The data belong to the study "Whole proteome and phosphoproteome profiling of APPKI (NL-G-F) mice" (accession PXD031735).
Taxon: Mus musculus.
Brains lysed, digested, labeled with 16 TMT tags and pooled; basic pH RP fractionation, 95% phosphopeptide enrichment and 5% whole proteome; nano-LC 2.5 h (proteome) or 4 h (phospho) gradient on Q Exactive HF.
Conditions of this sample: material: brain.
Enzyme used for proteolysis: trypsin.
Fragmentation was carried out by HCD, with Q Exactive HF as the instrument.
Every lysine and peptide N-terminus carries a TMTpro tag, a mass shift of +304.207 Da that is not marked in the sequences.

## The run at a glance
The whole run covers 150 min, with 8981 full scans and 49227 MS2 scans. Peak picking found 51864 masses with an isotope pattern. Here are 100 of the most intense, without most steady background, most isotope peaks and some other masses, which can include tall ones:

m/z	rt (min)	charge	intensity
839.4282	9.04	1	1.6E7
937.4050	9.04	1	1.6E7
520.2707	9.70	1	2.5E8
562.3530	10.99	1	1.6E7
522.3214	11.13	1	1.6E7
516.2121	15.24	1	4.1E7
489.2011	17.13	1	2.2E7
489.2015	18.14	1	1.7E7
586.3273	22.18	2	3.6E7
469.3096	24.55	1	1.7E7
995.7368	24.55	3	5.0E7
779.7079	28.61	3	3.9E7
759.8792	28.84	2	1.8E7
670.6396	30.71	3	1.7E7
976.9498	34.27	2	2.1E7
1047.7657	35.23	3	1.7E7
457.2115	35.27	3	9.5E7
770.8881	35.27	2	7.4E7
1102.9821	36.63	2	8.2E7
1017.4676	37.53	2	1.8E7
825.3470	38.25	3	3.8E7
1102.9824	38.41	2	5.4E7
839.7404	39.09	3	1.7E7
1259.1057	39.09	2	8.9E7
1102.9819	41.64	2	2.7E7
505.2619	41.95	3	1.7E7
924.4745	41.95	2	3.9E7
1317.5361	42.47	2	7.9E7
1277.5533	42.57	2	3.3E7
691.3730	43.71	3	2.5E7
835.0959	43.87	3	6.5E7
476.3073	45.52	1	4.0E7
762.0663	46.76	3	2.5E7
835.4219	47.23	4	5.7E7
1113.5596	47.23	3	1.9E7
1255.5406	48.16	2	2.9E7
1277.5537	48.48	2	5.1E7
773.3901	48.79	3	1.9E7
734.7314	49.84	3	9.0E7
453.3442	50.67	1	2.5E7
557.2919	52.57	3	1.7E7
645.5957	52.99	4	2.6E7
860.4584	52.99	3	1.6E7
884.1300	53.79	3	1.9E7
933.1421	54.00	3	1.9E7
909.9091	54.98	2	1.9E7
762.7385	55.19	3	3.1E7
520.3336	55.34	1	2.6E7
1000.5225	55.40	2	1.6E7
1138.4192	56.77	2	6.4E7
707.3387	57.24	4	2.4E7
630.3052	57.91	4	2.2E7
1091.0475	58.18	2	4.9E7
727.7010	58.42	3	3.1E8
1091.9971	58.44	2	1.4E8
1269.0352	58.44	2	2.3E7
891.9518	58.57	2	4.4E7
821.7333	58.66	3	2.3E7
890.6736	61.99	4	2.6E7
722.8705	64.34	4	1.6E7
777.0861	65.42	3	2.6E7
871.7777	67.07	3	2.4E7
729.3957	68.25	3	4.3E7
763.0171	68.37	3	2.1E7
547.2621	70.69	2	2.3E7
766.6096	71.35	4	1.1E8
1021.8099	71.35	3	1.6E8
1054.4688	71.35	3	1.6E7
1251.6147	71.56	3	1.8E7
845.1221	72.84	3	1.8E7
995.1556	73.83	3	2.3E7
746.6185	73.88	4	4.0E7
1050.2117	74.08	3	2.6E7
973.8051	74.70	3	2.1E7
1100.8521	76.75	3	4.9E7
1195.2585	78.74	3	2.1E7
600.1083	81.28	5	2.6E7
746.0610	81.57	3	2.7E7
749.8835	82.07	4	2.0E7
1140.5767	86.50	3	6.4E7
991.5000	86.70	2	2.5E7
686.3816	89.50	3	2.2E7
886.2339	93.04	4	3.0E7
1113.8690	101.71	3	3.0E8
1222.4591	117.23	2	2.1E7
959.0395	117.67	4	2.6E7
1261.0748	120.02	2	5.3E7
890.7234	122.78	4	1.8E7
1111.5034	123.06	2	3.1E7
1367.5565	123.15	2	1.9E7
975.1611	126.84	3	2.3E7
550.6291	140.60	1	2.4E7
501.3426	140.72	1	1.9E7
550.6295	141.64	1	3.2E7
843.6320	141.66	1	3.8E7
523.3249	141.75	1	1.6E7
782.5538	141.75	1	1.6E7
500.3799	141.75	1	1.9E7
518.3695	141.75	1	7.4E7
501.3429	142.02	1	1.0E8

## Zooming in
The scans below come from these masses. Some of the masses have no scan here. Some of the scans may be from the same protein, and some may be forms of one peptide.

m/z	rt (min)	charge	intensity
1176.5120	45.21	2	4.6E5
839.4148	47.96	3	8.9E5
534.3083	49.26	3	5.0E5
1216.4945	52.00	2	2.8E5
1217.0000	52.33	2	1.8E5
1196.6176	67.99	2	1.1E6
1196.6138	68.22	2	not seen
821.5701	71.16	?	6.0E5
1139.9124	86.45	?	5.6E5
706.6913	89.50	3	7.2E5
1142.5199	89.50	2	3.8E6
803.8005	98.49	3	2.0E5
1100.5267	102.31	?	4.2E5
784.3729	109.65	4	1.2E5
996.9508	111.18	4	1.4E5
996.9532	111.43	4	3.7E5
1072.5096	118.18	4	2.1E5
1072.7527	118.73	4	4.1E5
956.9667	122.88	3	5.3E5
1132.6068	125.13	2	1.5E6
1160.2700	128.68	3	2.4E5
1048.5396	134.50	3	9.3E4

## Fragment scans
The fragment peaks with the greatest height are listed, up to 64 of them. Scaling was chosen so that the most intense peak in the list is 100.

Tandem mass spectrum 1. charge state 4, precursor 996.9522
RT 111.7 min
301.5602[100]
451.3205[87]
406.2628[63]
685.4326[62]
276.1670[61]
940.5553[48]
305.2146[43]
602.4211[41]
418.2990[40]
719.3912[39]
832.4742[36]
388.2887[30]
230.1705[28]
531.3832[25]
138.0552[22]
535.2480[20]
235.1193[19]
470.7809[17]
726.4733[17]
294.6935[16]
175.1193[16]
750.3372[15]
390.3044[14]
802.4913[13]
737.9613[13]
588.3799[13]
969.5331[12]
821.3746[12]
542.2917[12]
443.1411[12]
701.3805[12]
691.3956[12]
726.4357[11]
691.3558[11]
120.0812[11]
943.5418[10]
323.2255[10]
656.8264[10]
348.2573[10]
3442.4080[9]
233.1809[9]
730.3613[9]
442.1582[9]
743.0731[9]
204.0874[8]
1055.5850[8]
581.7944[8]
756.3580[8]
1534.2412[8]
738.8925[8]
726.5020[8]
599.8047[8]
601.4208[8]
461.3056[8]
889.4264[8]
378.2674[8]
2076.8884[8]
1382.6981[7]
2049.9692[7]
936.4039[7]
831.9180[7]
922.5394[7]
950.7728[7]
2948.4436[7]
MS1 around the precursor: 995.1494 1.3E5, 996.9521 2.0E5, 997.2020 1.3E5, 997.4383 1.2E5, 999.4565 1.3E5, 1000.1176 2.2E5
Peak labels:
120.0812  immonium F
294.6935  y(2)++
305.2146  intact tag
378.2674  a(1)
406.2628  b(1)
442.1582  int PNDD
451.3205  y(1)
470.7809  y(6)++
542.2917  b(7)++
588.3799  y(2)
599.8047  b(8)++
656.8264  b(9)++
685.4326  y(3)
691.3558  y(10)++
691.3956  a(4)
701.3805  b(4)-H2O
719.3912  b(4)
730.3613  b(10)++
831.9180  y(13)++
832.4742  b(5)
922.5394  y(6)-H2O
940.5553  y(6)
969.5331  b(6)
1055.5850  y(7)
Proposed peptide: TPSELHNDNFS(+79.97)LS(+79.97)TIAEGSHPNDDPSAPHK at M+2, 25%; else TPSELHNDNFSLS(+79.97)T(+79.97)IAEGSHPNDDPSAPHK at M+2, 20%; else TPSELHNDNFS(+79.97)LST(+79.97)IAEGSHPNDDPSAPHK at M+2, 20%; else TPSELHNDNFSLS(+79.97)TIAEGS(+79.97)HPNDDPSAPHK at M+2, 5%
The site of the modification is ambiguous.

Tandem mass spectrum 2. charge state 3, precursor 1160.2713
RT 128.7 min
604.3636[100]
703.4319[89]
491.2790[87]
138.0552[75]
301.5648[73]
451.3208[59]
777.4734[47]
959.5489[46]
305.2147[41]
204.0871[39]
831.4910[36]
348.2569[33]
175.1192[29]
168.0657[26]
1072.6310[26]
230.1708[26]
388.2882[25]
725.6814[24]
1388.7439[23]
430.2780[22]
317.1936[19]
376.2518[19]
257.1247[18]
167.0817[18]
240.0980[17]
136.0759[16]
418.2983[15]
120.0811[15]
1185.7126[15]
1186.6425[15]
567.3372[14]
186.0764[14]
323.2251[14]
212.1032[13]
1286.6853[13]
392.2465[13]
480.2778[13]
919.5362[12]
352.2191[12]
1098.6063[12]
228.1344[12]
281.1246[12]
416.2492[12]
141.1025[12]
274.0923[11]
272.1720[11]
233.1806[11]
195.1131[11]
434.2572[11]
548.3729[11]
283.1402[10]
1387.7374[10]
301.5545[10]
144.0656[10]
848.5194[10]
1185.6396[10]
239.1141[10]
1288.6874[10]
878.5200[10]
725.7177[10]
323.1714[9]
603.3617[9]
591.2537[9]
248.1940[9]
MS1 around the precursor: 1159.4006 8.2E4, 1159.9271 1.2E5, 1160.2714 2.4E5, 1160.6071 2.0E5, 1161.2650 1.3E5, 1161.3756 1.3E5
Peak labels:
136.0759  immonium Y
175.1192  y(1)
212.1032  int PN
228.1344  int VQ
257.1247  int QQ
283.1402  int PNA
305.2147  intact tag
317.1936  y(3)
348.2569  a(1)
376.2518  b(1)
430.2780  y(4)
491.2790  b(2)
567.3372  y(5)
603.3617  int PLHLAA
604.3636  b(3)
703.4319  b(4)
777.4734  y(7)
831.4910  b(5)
878.5200  y(8)
959.5489  b(6)
1072.6310  b(7)
1098.6063  y(10)
1185.6396  y(11)
1185.7126  b(8)
1186.6425  y(11) 13C
1286.6853  y(12)
1387.7374  y(13)
1388.7439  y(13) 13C
Proposed peptide: ADIVQQLLQQGAS(+79.97)PNAATTSGYTPLHLAAR at M+2, 95%

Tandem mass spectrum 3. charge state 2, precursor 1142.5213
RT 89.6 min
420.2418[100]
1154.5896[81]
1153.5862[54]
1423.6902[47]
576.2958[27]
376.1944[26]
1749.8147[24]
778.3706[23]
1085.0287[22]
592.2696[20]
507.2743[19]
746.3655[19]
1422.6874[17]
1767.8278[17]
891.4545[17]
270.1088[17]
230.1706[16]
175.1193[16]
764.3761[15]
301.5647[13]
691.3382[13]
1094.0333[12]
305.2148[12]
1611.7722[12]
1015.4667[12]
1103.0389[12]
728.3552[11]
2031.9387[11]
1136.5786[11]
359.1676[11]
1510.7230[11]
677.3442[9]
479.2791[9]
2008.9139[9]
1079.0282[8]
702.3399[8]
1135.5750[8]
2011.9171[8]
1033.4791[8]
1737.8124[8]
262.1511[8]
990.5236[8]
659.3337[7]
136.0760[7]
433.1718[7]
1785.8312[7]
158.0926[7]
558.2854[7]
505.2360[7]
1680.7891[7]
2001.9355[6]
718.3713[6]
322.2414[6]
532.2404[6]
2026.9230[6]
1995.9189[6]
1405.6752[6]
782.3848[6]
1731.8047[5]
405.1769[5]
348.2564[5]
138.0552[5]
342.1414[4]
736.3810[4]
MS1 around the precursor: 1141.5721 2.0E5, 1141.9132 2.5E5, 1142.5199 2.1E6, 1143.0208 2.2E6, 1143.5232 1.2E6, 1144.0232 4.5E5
Peak labels:
136.0760  immonium Y
158.0926  y(1)-NH3
175.1193  y(1)
262.1511  y(2)
270.1088  int PGD
305.2148  intact tag
359.1676  y(3)-NH3
376.1944  y(3)
420.2418  b(1)
433.1718  int PGDY
479.2791  a(2)
505.2360  y(4)
507.2743  b(2)
532.2404  int PGDYV
576.2958  b(3)-H2O
592.2696  y(5)
677.3442  b(4)-H2O
691.3382  y(6)
746.3655  y(14)-H3PO4++
764.3761  b(5)-H3PO4
778.3706  y(7)
891.4545  y(8)
990.5236  y(9)
1033.4791  b(8)-H3PO4
1135.5750  y(10)-H2O
1136.5786  y(10)-H2O 13C
1153.5862  y(10)
1422.6874  y(13)
Proposed peptide: DSSTS(+79.97)PGDYVLSVSENSR, 70%; else DSS(+79.97)TSPGDYVLSVSENSR, 20%; else DSST(+79.97)SPGDYVLSVSENSR, 10%
The site of the modification is ambiguous.

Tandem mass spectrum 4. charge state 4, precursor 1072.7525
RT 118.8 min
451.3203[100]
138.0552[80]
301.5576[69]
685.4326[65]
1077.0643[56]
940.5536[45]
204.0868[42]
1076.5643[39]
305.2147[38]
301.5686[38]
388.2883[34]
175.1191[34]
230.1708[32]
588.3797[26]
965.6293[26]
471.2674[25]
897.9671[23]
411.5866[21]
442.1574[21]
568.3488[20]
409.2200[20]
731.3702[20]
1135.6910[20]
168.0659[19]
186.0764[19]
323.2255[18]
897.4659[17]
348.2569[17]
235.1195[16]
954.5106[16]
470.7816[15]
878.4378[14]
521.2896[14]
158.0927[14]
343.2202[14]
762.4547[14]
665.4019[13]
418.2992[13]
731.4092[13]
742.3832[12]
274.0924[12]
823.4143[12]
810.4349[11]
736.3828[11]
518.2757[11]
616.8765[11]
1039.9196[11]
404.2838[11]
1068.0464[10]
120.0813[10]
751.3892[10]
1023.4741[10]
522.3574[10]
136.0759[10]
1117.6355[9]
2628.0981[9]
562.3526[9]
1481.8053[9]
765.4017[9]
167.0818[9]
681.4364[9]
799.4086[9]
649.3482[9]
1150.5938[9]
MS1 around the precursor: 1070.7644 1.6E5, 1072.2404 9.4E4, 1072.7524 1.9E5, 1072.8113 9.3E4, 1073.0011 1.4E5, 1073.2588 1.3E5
Peak labels:
120.0813  immonium F
305.2147  intact tag
343.2202  y(3)++
442.1574  int PNDD
451.3203  y(1)
470.7816  y(6)++
588.3797  y(2)
685.4326  y(3)
742.3832  b(10)-H3PO4++
799.4086  b(11)-H3PO4++
940.5536  y(6)
1117.6355  b(7)-H3PO4
Proposed peptide: FRT(+79.97)PSELHNDNFS(+79.97)LSTIAEGSHPNDDPSAPHK at M+2, 10%; else FRT(+79.97)PSELHNDNFSLS(+79.97)TIAEGSHPNDDPSAPHK at M+2, 10%; else FRT(+79.97)PSELHNDNFSLSTIAEGS(+79.97)HPNDDPSAPHK at M+2, 10%; else FRT(+79.97)PSELHNDNFSLST(+79.97)IAEGSHPNDDPSAPHK at M+2, 5%
The site of the modification is ambiguous.

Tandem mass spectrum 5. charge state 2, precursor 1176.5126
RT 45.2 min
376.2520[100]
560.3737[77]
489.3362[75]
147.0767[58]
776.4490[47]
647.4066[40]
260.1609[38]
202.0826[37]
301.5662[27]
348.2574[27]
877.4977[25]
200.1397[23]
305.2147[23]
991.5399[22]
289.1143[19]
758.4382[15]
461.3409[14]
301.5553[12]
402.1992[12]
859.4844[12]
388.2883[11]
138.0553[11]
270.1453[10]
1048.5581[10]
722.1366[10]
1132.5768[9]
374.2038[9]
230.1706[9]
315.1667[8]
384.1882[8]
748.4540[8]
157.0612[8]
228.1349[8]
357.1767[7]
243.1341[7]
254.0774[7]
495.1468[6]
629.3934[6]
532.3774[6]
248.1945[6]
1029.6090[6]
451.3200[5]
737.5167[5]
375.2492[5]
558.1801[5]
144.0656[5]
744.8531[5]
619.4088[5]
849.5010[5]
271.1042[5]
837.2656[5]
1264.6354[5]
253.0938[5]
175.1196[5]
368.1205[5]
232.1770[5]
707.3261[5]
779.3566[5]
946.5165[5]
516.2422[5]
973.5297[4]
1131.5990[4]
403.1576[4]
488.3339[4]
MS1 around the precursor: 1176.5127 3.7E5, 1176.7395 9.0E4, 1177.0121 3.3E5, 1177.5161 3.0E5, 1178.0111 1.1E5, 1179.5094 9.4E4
Peak labels:
147.0767  y(1)
200.1397  int NI-CO
202.0826  int SN
228.1349  int NI
243.1341  y(2)-NH3
260.1609  y(2)
271.1042  int SNS-H2O
289.1143  int SNS
305.2147  intact tag
315.1667  int SNI
348.2574  a(1)
357.1767  y(3)-NH3
374.2038  y(3)
376.2520  b(1)
402.1992  int SSNI
403.1576  int NSSN
461.3409  a(2)
489.3362  b(2)
532.3774  a(3)
560.3737  b(3)
619.4088  a(4)
629.3934  b(4)-H2O
647.4066  b(4)
748.4540  a(5)
758.4382  b(5)-H2O
776.4490  b(5)
849.5010  a(6)
859.4844  b(6)-H2O
877.4977  b(6)
973.5297  b(7)-H2O
991.5399  b(7)
1048.5581  b(8)
1131.5990  b(9)-H2O
1132.5768  b(9)-NH3
1264.6354  b(10)
Proposed peptide: ALASETNGTDS(+79.97)N(+0.98)GSNSSNIQ, 70%; else ALASETNGTDS(+79.97)NGSN(+0.98)SSNIQ, 15%

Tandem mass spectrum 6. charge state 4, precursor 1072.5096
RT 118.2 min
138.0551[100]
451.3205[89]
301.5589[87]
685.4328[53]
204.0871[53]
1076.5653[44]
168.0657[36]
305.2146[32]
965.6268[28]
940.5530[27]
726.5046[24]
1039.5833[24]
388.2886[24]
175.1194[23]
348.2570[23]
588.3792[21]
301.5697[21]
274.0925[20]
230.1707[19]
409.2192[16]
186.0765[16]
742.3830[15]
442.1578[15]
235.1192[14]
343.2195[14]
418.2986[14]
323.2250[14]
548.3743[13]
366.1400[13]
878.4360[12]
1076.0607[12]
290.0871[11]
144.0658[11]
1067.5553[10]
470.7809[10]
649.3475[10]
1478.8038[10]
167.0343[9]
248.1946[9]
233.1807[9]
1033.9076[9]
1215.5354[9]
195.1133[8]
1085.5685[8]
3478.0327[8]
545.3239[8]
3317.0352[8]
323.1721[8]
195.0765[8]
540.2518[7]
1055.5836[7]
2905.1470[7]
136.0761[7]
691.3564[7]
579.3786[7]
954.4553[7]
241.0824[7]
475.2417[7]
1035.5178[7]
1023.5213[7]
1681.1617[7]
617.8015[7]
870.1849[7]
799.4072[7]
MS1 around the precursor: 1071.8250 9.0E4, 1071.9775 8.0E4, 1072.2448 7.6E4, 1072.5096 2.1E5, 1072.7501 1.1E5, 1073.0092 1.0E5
Peak labels:
305.2146  intact tag
343.2195  y(3)++
442.1578  int PNDD
451.3205  y(1)
470.7809  y(6)++
588.3792  y(2)
685.4328  y(3)
691.3564  y(10)++
742.3830  b(10)-H3PO4++
799.4072  b(11)-H3PO4++
940.5530  y(6)
1055.5836  y(7)
Proposed peptide: FRT(+79.97)PSELHNDNFS(+79.97)LSTIAEGSHPNDDPSAPHK at M+1, 20%; else FRT(+79.97)PSELHNDNFSLS(+79.97)TIAEGSHPNDDPSAPHK at M+1, 15%; else FRT(+79.97)PSELHNDNFSLSTIAEGS(+79.97)HPNDDPSAPHK at M+1, 10%; else FRT(+79.97)PSELHNDNFSLST(+79.97)IAEGSHPNDDPSAPHK at M+1, 10%
The site of the modification is ambiguous.

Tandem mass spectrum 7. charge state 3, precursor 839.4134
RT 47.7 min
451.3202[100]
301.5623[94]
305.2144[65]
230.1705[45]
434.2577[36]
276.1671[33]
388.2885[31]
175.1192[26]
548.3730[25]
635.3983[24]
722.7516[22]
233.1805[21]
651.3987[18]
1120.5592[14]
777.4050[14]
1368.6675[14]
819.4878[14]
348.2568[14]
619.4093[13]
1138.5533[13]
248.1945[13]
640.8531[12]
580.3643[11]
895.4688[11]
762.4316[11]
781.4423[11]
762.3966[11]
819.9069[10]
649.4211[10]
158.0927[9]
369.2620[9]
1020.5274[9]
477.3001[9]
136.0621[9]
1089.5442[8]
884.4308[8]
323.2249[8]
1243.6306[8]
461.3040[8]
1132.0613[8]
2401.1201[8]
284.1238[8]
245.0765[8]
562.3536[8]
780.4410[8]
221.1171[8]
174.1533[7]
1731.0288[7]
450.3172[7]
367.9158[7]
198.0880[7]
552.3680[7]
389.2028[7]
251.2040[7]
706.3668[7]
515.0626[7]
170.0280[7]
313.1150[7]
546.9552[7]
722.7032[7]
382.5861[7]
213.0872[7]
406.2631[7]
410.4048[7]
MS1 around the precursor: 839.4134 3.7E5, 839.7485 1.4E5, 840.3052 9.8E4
Peak labels:
305.2144  intact tag
369.2620  b(1)++
451.3202  y(1)
562.3536  y(2)-H2O
580.3643  y(2)
640.8531  b(6)-H3PO4++
651.3987  y(3)
762.3966  b(8)-H3PO4++
762.4316  y(4)-H2O
780.4410  y(4)
819.9069  b(9)-H3PO4++
884.4308  b(10)-H3PO4++
895.4688  y(5)
1138.5533  y(7)
Proposed peptide: KETES(+79.97)DQDDEAEK, 65%; else KET(+79.97)ESDQDDEAEK, 30%
The site of the modification is ambiguous.

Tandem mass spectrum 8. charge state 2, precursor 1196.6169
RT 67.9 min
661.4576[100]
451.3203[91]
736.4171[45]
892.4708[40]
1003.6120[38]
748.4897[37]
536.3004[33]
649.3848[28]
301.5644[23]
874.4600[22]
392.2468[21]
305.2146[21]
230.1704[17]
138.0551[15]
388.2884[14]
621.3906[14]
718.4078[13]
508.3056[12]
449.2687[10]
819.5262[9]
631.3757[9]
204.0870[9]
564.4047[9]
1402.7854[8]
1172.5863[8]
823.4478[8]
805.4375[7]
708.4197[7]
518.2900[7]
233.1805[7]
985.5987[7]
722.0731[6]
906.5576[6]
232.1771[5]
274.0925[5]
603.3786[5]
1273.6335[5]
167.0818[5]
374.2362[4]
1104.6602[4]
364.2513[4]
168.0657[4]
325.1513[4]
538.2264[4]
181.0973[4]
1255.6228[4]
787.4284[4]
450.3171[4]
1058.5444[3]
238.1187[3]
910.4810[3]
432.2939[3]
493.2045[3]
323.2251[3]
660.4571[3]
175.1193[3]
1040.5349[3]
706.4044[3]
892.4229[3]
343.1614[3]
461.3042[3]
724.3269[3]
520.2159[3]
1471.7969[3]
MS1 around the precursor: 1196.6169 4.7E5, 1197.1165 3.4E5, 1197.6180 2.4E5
Peak labels:
305.2146  intact tag
343.1614  int PSAS
364.2513  a(1)
392.2468  b(1)
449.2687  b(2)
451.3203  y(1)
508.3056  a(3)
518.2900  b(3)-H2O
536.3004  b(3)
564.4047  y(2)
621.3906  a(4)
631.3757  b(4)-H2O
649.3848  b(4)
661.4576  y(3)
708.4197  a(5)
718.4078  b(5)-H2O
736.4171  b(5)
748.4897  y(4)
805.4375  b(6)-H2O
819.5262  y(5)
823.4478  b(6)
892.4708  b(7)-H3PO4
906.5576  y(6)
985.5987  y(7)-H2O
1003.6120  y(7)
1104.6602  y(8)
1402.7854  y(11)
1471.7969  y(12)-H3PO4
Proposed peptide: SGSLSSS(+79.97)PSNTPSASPLK, 95%

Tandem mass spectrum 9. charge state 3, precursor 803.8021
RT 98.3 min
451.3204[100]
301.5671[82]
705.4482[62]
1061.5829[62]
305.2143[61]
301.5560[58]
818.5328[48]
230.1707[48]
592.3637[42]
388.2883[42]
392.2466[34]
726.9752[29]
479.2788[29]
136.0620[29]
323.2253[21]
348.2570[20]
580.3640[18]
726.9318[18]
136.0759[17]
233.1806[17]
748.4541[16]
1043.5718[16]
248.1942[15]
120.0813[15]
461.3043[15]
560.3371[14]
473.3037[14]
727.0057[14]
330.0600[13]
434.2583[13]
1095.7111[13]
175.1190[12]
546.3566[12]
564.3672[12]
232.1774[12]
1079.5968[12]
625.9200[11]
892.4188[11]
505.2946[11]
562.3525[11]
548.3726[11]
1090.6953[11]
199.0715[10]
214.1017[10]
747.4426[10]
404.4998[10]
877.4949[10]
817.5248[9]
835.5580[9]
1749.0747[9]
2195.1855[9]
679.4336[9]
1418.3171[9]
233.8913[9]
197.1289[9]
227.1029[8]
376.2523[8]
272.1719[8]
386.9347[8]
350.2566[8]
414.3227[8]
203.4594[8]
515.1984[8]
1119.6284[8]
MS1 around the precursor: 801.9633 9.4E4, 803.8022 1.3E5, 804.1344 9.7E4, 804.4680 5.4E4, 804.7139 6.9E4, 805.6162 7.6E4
Peak labels:
305.2143  intact tag
392.2466  b(1)
451.3204  y(1)
479.2788  b(2)
562.3525  y(2)-H2O
564.3672  a(3)
580.3640  y(2)
592.3637  b(3)
625.9200  b(6)++
679.4336  y(3)
705.4482  b(4)
747.4426  y(8)-H3PO4++
748.4541  y(4)-H3PO4
818.5328  b(5)
877.4949  y(5)-H3PO4
1061.5829  y(7)-H3PO4
Proposed peptide: SSILIKPSES(+79.97)VEK, 95%; else SSILIKPS(+79.97)ESVEK, 5%
The site of the modification is ambiguous.

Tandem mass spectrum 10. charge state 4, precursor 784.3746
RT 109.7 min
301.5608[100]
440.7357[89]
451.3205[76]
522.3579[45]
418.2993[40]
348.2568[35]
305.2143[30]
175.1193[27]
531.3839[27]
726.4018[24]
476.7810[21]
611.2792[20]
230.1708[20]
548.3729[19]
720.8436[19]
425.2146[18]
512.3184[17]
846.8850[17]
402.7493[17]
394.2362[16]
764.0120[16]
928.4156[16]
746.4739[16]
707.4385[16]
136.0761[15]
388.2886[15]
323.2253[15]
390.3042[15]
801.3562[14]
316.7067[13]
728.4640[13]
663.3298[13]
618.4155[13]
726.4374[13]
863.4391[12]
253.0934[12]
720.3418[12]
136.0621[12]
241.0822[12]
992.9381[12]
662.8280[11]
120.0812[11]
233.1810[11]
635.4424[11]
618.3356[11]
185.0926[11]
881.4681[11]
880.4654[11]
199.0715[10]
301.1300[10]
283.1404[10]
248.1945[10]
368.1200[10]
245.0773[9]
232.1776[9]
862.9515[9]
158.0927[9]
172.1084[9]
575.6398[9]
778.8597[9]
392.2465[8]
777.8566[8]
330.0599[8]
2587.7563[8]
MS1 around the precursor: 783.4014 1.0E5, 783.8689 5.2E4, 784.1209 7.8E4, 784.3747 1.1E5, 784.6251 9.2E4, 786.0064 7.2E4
Peak labels:
136.0761  immonium Y
158.0927  y(1)-NH3
175.1193  y(1)
305.2143  intact tag
368.1200  int HDD
390.3042  a(1)
418.2993  b(1)
425.2146  y(3)
440.7357  y(7)++
476.7810  b(6)-H3PO4++
531.3839  b(2)
611.2792  y(5)
618.4155  b(3)
662.8280  y(11)++
663.3298  y(11)++ 13C
720.3418  y(12)++
720.8436  y(12)++ 13C
728.4640  b(4)-H2O
746.4739  b(4)
777.8566  y(13)++
863.4391  y(7)-NH3
880.4654  y(7)
881.4681  y(7) 13C
Proposed peptide: LLSQHS(+79.97)VEYHDDELSDLRGESYR at M+2, 90%; else LLSQHSVEY(+79.97)HDDELSDLRGESYR at M+2, 5%
The site of the modification is ambiguous.

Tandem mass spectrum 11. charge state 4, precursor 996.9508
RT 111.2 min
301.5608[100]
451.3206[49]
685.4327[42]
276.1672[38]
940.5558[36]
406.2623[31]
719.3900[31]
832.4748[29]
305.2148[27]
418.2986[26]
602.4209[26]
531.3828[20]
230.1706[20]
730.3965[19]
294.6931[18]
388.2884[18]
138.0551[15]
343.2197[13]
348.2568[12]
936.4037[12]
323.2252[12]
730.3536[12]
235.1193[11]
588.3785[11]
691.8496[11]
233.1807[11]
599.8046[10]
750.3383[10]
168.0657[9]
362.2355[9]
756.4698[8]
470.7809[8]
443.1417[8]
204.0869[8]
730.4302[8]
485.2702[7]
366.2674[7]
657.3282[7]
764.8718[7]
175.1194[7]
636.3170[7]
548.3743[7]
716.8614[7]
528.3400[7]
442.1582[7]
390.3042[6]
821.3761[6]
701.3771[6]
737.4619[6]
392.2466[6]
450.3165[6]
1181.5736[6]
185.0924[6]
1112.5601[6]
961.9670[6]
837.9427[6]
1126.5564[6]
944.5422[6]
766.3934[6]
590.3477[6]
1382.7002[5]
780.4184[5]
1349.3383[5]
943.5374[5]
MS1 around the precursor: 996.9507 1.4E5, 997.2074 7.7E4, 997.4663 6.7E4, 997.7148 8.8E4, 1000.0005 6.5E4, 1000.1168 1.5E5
Peak labels:
294.6931  y(2)++
305.2148  intact tag
343.2197  y(3)++
406.2623  b(1)
443.1417  int PN(+0.98)DD
451.3206  y(1)
470.7809  y(6)++
485.2702  b(6)++
588.3785  y(2)
590.3477  b(3)
599.8046  b(8)++
685.4327  y(3)
691.8496  y(10)++
701.3771  b(4)-H2O
719.3900  b(4)
756.4698  y(4)
764.8718  b(11)-H3PO4++
832.4748  b(5)
940.5558  y(6)
1181.5736  b(8)-NH3
1382.7002  y(10)
Proposed peptide: TPSELHNDNFS(+79.97)LSTIAEGS(+79.97)HPN(+0.98)DDPSAPHK at M+1, 85%

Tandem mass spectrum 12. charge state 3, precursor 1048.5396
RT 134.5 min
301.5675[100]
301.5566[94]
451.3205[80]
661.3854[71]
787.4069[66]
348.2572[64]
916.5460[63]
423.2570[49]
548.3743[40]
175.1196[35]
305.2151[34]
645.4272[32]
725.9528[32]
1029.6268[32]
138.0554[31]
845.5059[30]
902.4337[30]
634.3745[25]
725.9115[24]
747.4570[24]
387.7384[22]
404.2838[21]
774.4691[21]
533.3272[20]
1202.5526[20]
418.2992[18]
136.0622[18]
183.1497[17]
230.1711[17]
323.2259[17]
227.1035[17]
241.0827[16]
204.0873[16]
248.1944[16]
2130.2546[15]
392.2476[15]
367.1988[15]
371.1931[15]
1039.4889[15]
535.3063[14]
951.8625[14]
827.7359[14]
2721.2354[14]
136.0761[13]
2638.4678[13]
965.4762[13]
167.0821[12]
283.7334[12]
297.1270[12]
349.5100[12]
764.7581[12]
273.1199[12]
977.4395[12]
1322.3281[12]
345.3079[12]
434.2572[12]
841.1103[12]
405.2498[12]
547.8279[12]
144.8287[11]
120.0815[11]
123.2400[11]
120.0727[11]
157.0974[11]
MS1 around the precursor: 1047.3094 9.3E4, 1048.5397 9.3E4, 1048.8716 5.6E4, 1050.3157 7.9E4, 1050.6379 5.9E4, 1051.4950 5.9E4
Peak labels:
136.0761  immonium Y
175.1196  y(1)
273.1199  y(2)-NH3
305.2151  intact tag
371.1931  int EQI
404.2838  b(1)
533.3272  b(2)
661.3854  b(3)
774.4691  b(4)
787.4069  y(7)
845.5059  b(5)
902.4337  y(8)
916.5460  b(6)
1029.6268  b(7)
1039.4889  y(9)
1202.5526  y(10)
Proposed peptide: VEQIAAIAQELNELDYHDAVNVNDR, 99%

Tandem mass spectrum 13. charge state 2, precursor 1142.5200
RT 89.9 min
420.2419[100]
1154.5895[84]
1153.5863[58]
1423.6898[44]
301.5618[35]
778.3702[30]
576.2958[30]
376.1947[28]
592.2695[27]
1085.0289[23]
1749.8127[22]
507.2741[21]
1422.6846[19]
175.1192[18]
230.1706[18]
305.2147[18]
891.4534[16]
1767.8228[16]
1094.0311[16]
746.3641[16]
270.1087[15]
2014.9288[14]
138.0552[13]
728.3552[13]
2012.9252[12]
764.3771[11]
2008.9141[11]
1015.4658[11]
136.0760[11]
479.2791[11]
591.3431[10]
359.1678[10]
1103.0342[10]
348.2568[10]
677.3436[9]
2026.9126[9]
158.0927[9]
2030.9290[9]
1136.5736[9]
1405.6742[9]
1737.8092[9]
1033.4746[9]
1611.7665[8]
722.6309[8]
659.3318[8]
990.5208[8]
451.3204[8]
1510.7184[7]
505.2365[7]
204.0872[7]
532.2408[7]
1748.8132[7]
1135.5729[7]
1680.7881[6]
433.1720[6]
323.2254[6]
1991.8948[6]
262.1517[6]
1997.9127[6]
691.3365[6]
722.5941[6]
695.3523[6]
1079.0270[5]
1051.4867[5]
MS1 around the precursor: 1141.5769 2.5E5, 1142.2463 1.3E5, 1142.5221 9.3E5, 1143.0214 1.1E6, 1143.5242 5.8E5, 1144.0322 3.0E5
Peak labels:
136.0760  immonium Y
158.0927  y(1)-NH3
175.1192  y(1)
262.1517  y(2)
270.1087  int PGD
305.2147  intact tag
359.1678  y(3)-NH3
376.1947  y(3)
420.2419  b(1)
433.1720  int PGDY
479.2791  a(2)
505.2365  y(4)
507.2741  b(2)
532.2408  int PGDYV
576.2958  b(3)-H2O
592.2695  y(5)
677.3436  b(4)-H2O
691.3365  y(6)
695.3523  b(4)
746.3641  y(14)-H3PO4++
764.3771  b(5)-H3PO4
778.3702  y(7)
891.4534  y(8)
990.5208  y(9)
1033.4746  b(8)-H3PO4
1135.5729  y(10)-H2O
1136.5736  y(10)-H2O 13C
1153.5863  y(10)
1422.6846  y(13)
Proposed peptide: DSSTS(+79.97)PGDYVLSVSENSR, 98%

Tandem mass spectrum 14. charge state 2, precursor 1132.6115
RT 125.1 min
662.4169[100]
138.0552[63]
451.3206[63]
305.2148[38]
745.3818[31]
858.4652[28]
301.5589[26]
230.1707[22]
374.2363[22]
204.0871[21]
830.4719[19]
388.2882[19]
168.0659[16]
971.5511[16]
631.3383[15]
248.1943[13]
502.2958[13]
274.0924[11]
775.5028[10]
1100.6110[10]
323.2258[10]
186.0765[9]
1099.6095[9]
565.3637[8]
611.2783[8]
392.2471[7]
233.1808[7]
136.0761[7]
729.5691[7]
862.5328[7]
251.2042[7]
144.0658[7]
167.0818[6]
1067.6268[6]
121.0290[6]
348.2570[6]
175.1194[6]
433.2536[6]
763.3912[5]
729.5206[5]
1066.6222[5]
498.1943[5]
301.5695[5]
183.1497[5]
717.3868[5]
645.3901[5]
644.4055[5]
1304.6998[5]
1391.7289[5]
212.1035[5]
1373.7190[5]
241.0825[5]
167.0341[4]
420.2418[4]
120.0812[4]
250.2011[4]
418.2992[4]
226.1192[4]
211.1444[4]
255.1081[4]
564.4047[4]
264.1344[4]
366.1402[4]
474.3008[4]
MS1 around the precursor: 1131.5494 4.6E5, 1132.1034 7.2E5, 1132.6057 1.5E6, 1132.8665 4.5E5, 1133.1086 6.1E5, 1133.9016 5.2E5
Peak labels:
120.0812  immonium F
305.2148  intact tag
451.3206  y(1)
502.2958  b(2)-H3PO4
565.3637  y(2)
631.3383  b(3)-H3PO4
644.4055  y(3)-H2O
645.3901  y(3)-NH3
662.4169  y(3)
745.3818  b(4)-H3PO4
775.5028  y(4)
858.4652  b(5)-H3PO4
862.5328  y(5)
971.5511  b(6)-H3PO4
1066.6222  y(7)
1067.6268  y(7) 13C
1099.6095  b(7)-H3PO4
1100.6110  b(7)-H3PO4 13C
Proposed peptide: S(+79.97)QENILQGFSLPNK at M+1, 98%

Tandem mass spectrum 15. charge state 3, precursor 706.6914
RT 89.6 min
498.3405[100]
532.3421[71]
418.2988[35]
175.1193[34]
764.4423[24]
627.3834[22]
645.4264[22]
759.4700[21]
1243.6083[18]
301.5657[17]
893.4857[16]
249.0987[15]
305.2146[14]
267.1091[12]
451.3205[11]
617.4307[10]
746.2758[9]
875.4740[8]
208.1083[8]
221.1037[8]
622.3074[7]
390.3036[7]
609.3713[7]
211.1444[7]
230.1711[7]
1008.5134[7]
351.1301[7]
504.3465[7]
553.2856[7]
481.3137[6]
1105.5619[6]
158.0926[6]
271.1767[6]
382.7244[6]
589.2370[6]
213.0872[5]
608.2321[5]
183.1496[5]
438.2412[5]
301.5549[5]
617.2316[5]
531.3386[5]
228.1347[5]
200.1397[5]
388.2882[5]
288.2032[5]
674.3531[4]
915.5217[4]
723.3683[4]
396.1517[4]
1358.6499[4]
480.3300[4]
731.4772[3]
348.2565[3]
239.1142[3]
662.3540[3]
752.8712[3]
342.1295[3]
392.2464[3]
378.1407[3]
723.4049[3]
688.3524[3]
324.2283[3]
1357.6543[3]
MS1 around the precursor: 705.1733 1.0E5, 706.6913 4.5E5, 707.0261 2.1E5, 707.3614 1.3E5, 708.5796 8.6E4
Peak labels:
158.0926  y(1)-NH3
175.1193  y(1)
183.1496  int PL-CO
200.1397  int NI-CO
211.1444  int PL
213.0872  int PD
228.1347  int NI
239.1142  int EH-CO
249.0987  int EH-H2O
267.1091  int EH
271.1767  y(2)-NH3
288.2032  y(2)
305.2146  intact tag
324.2283  int PLL
342.1295  int PDE
378.1407  int EHE-H2O
382.7244  y(6)++
390.3036  a(1)
396.1517  int EHE
418.2988  b(1)
438.2412  y(7)-H2O++
480.3300  y(4)-H2O
481.3137  y(4)-NH3
498.3405  y(4)
504.3465  a(2)
532.3421  b(2)
553.2856  y(9)++
608.2321  int PDEHE
609.3713  y(5)-H2O
617.4307  a(3)
627.3834  y(5)
645.4264  b(3)
731.4772  a(4)
759.4700  b(4)
764.4423  y(6)
875.4740  y(7)-H2O
893.4857  y(7)
915.5217  b(6)-H3PO4
1008.5134  y(8)
1105.5619  y(9)
Proposed peptide: LNINSS(+79.97)PDEHEPLLR, 85%; else LNINS(+79.97)SPDEHEPLLR, 15%
The site of the modification is ambiguous.

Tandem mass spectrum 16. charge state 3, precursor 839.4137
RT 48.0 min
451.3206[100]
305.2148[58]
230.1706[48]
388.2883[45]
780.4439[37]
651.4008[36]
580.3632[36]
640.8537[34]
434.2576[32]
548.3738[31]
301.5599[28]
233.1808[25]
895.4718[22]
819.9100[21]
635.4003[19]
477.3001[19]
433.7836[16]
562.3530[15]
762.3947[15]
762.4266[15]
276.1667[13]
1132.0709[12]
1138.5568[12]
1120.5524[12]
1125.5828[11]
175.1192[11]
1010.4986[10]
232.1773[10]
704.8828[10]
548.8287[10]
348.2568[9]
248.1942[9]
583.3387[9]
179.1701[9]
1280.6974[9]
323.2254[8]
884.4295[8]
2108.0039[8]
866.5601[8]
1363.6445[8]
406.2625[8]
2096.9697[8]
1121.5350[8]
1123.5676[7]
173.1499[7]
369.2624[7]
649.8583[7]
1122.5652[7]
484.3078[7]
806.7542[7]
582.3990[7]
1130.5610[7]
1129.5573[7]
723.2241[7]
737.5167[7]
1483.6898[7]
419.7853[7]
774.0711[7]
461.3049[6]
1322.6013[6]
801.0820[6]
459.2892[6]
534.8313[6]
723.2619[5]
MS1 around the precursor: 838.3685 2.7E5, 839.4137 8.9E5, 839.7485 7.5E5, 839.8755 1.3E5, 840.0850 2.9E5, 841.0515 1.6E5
Peak labels:
305.2148  intact tag
369.2624  b(1)++
433.7836  b(2)++
451.3206  y(1)
484.3078  b(3)++
548.8287  b(4)++
562.3530  y(2)-H2O
580.3632  y(2)
583.3387  b(5)-H3PO4++
640.8537  b(6)-H3PO4++
651.4008  y(3)
704.8828  b(7)-H3PO4++
737.5167  b(1)
762.3947  b(8)-H3PO4++
762.4266  y(4)-H2O
780.4439  y(4)
806.7542  p-H3PO4+++
819.9100  b(9)-H3PO4++
866.5601  b(2)
884.4295  b(10)-H3PO4++
895.4718  y(5)
1010.4986  y(6)
1120.5524  y(7)-H2O
1121.5350  y(7)-NH3
1138.5568  y(7)
1280.6974  b(6)-H3PO4
1322.6013  y(9)-H3PO4
Proposed peptide: KETES(+79.97)DQDDEAEK, 99%

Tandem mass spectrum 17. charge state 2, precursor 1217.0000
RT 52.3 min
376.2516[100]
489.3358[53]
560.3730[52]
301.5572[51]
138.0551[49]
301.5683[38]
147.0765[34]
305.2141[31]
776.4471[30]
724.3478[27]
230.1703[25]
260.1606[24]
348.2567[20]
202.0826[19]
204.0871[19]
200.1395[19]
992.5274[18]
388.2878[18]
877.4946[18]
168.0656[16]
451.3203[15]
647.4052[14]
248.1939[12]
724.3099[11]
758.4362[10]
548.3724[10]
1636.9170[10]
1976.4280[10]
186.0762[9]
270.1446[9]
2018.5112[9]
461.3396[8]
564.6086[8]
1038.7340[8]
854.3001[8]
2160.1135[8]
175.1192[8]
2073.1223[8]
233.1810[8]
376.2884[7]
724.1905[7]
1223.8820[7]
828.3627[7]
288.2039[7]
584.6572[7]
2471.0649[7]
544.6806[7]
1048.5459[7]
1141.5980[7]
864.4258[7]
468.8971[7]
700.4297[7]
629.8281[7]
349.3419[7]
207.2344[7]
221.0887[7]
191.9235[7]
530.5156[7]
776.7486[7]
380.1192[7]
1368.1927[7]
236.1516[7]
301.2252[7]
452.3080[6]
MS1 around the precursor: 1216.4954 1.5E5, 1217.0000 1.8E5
Peak labels:
147.0765  y(1)
260.1606  y(2)
305.2141  intact tag
348.2567  a(1)
376.2516  b(1)
461.3396  a(2)
489.3358  b(2)
560.3730  b(3)
647.4052  b(4)
758.4362  b(5)-H2O
776.4471  b(5)
877.4946  b(6)
992.5274  b(7)
Proposed peptide: ALASETN(+0.98)GT(+79.97)DS(+79.97)NGSNSSNIQ at M+1, 60%; else ALASETNGT(+79.97)DS(+79.97)N(+0.98)GSNSSNIQ at M+1, 10%

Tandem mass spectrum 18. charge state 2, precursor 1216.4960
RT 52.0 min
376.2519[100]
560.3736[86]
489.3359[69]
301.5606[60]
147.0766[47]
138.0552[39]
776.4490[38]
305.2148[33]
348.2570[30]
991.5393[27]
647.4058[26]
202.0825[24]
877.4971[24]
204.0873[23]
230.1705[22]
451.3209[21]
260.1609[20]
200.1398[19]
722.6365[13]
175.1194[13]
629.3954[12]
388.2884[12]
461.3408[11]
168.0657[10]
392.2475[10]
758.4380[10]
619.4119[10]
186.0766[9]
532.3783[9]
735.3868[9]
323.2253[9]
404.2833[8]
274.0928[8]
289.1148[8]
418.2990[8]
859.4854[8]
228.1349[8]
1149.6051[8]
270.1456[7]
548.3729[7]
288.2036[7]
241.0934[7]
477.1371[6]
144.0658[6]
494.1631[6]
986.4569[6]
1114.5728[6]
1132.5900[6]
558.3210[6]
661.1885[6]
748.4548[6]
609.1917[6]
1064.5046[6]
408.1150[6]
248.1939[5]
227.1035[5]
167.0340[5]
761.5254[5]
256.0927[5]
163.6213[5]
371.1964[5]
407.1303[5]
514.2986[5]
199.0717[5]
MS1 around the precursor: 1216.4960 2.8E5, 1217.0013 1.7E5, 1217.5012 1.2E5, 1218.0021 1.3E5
Peak labels:
147.0766  y(1)
200.1398  int NI-CO
202.0825  int NS
228.1349  int NI
260.1609  y(2)
289.1148  int NSS
305.2148  intact tag
348.2570  a(1)
376.2519  b(1)
461.3408  a(2)
489.3359  b(2)
532.3783  a(3)
560.3736  b(3)
619.4119  a(4)
629.3954  b(4)-H2O
647.4058  b(4)
748.4548  a(5)
758.4380  b(5)-H2O
776.4490  b(5)
859.4854  b(6)-H2O
877.4971  b(6)
991.5393  b(7)
1132.5900  b(9)-NH3
1149.6051  b(9)
Proposed peptide: ALASETNGTDS(+79.97)N(+0.98)GS(+79.97)NSSNIQ, 60%; else ALASETNGTDS(+79.97)NGS(+79.97)N(+0.98)SSNIQ, 15%; else ALASETNGTDS(+79.97)NGS(+79.97)NSSN(+0.98)IQ, 5%

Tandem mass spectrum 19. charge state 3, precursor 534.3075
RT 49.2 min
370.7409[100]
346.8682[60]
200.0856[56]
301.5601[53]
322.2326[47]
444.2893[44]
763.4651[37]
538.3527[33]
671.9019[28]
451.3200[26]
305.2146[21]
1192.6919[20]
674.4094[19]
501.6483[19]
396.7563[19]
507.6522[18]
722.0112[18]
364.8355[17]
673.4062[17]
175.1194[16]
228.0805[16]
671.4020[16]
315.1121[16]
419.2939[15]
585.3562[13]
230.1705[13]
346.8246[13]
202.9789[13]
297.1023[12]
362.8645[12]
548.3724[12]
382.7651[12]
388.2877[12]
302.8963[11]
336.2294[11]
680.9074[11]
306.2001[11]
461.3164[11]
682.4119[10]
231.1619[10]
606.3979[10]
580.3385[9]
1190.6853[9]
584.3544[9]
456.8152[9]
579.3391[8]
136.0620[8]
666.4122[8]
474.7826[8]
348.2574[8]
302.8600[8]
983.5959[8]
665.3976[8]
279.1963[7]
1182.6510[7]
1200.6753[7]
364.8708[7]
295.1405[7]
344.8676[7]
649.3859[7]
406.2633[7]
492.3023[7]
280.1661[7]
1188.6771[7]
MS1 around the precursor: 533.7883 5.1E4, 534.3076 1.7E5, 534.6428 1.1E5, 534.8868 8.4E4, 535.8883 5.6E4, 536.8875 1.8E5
Peak labels:
231.1619  b(1)++
305.2146  intact tag
336.2294  b(3)++
370.7409  b(4)-H3PO4++
451.3200  y(1)
461.3164  b(1)
501.6483  p-H3PO4+++
538.3527  y(2)
649.3859  y(3)-NH3
666.4122  y(3)
763.4651  y(4)
Proposed peptide: RPLS(+79.97)PQSK, 90%

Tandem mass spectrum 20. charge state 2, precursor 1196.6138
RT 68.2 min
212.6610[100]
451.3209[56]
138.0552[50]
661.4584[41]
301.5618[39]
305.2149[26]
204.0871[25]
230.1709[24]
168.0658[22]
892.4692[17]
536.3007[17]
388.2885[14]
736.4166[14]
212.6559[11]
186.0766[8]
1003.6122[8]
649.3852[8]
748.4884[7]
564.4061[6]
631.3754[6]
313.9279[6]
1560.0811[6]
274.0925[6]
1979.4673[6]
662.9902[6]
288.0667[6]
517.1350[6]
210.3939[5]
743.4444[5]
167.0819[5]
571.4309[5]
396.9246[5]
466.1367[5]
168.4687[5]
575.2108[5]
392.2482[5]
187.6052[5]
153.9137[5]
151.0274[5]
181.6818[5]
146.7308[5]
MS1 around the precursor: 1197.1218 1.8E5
The same precursor as scan 8 and at about the same time. The peaks in common include scan 8's b(3), b(4), b(5), y(1), y(2), y(3), y(4) and y(7).
Peak labels:
305.2149  intact tag
392.2482  b(1)
451.3209  y(1)
466.1367  int S(+79.97)PSN
536.3007  b(3)
564.4061  y(2)
631.3754  b(4)-H2O
649.3852  b(4)
661.4584  y(3)
736.4166  b(5)
748.4884  y(4)
892.4692  b(7)-H3PO4
1003.6122  y(7)
Proposed peptide: SGSLSSS(+79.97)PSNTPSASPLK, 50%; else SGSLSS(+79.97)SPSNTPSASPLK, 30%; else SGSLSSSPSNT(+79.97)PSASPLK, 10%
The site of the modification is ambiguous.

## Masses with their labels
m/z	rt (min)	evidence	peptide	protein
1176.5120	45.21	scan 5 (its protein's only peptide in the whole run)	ALASETNGTDS(+79.97)N(+0.98)GSNSSNIQ (uncertain)	Ppp3ca (rests on one peptide)
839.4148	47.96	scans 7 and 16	KETES(+79.97)DQDDEAEK	a variant or close relative of Ank3
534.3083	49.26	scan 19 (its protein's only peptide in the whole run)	RPLS(+79.97)PQSK	Zc3h18 (rests on one peptide)
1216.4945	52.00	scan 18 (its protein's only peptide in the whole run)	ALASETNGTDS(+79.97)N(+0.98)GS(+79.97)NSSNIQ (uncertain)	Ppp3ca (rests on one peptide)
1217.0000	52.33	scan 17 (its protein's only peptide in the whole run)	ALASETN(+0.98)GT(+79.97)DS(+79.97)NGSNSSNIQ at M+1 (uncertain)	Ppp3ca, if the peptide is right (rests on one peptide)
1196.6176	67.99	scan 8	SGSLSSS(+79.97)PSNTPSASPLK	Ank3
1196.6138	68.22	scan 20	SGSLSSS(+79.97)PSNTPSASPLK (site uncertain)	Ank3
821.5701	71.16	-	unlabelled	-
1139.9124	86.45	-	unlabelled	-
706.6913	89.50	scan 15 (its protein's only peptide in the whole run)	LNINSS(+79.97)PDEHEPLLR (site uncertain)	Bmpr2 (rests on one peptide)
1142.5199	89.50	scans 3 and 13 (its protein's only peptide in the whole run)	DSSTS(+79.97)PGDYVLSVSENSR	Crk (rests on one peptide)
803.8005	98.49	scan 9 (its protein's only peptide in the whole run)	SSILIKPSES(+79.97)VEK (site uncertain)	Luzp1 (rests on one peptide)
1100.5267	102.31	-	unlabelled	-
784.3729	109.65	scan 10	LLSQHS(+79.97)VEYHDDELSDLRGESYR at M+2 (site uncertain)	Ank3
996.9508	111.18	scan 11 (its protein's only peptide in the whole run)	TPSELHNDNFS(+79.97)LSTIAEGS(+79.97)HPN(+0.98)DDPSAPHK at M+1	Cspg5 (rests on one peptide)
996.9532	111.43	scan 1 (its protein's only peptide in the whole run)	TPSELHNDNFS(+79.97)LS(+79.97)TIAEGSHPNDDPSAPHK at M+2 (only a guess)	Cspg5, if the peptide is right (rests on one peptide)
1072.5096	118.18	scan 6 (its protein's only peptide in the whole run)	FRT(+79.97)PSELHNDNFS(+79.97)LSTIAEGSHPNDDPSAPHK at M+1 (only a guess)	Cspg5, if the peptide is right (rests on one peptide)
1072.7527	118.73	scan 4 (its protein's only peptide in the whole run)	FRT(+79.97)PSELHNDNFS(+79.97)LSTIAEGSHPNDDPSAPHK at M+2 (only a guess)	Cspg5, if the peptide is right (rests on one peptide)
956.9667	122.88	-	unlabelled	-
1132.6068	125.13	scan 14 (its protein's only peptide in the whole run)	S(+79.97)QENILQGFSLPNK at M+1	Luzp1 (rests on one peptide)
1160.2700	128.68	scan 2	ADIVQQLLQQGAS(+79.97)PNAATTSGYTPLHLAAR at M+2	Ank3
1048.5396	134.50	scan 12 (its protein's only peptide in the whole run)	VEQIAAIAQELNELDYHDAVNVNDR	Actn2 (rests on one peptide)

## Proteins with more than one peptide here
- Scans 2, 7, 8, 10, 16 and 20: 4 peptides of 480-kDa ankyrinG (Ank3, W6PPR4) or of its close relatives.
- Scans 9 and 14: 2 peptides of Leucine zipper protein 1 (Luzp1, Q8R4U7). These scans cover residues 612-625 and 878-890 of its 1068 residues.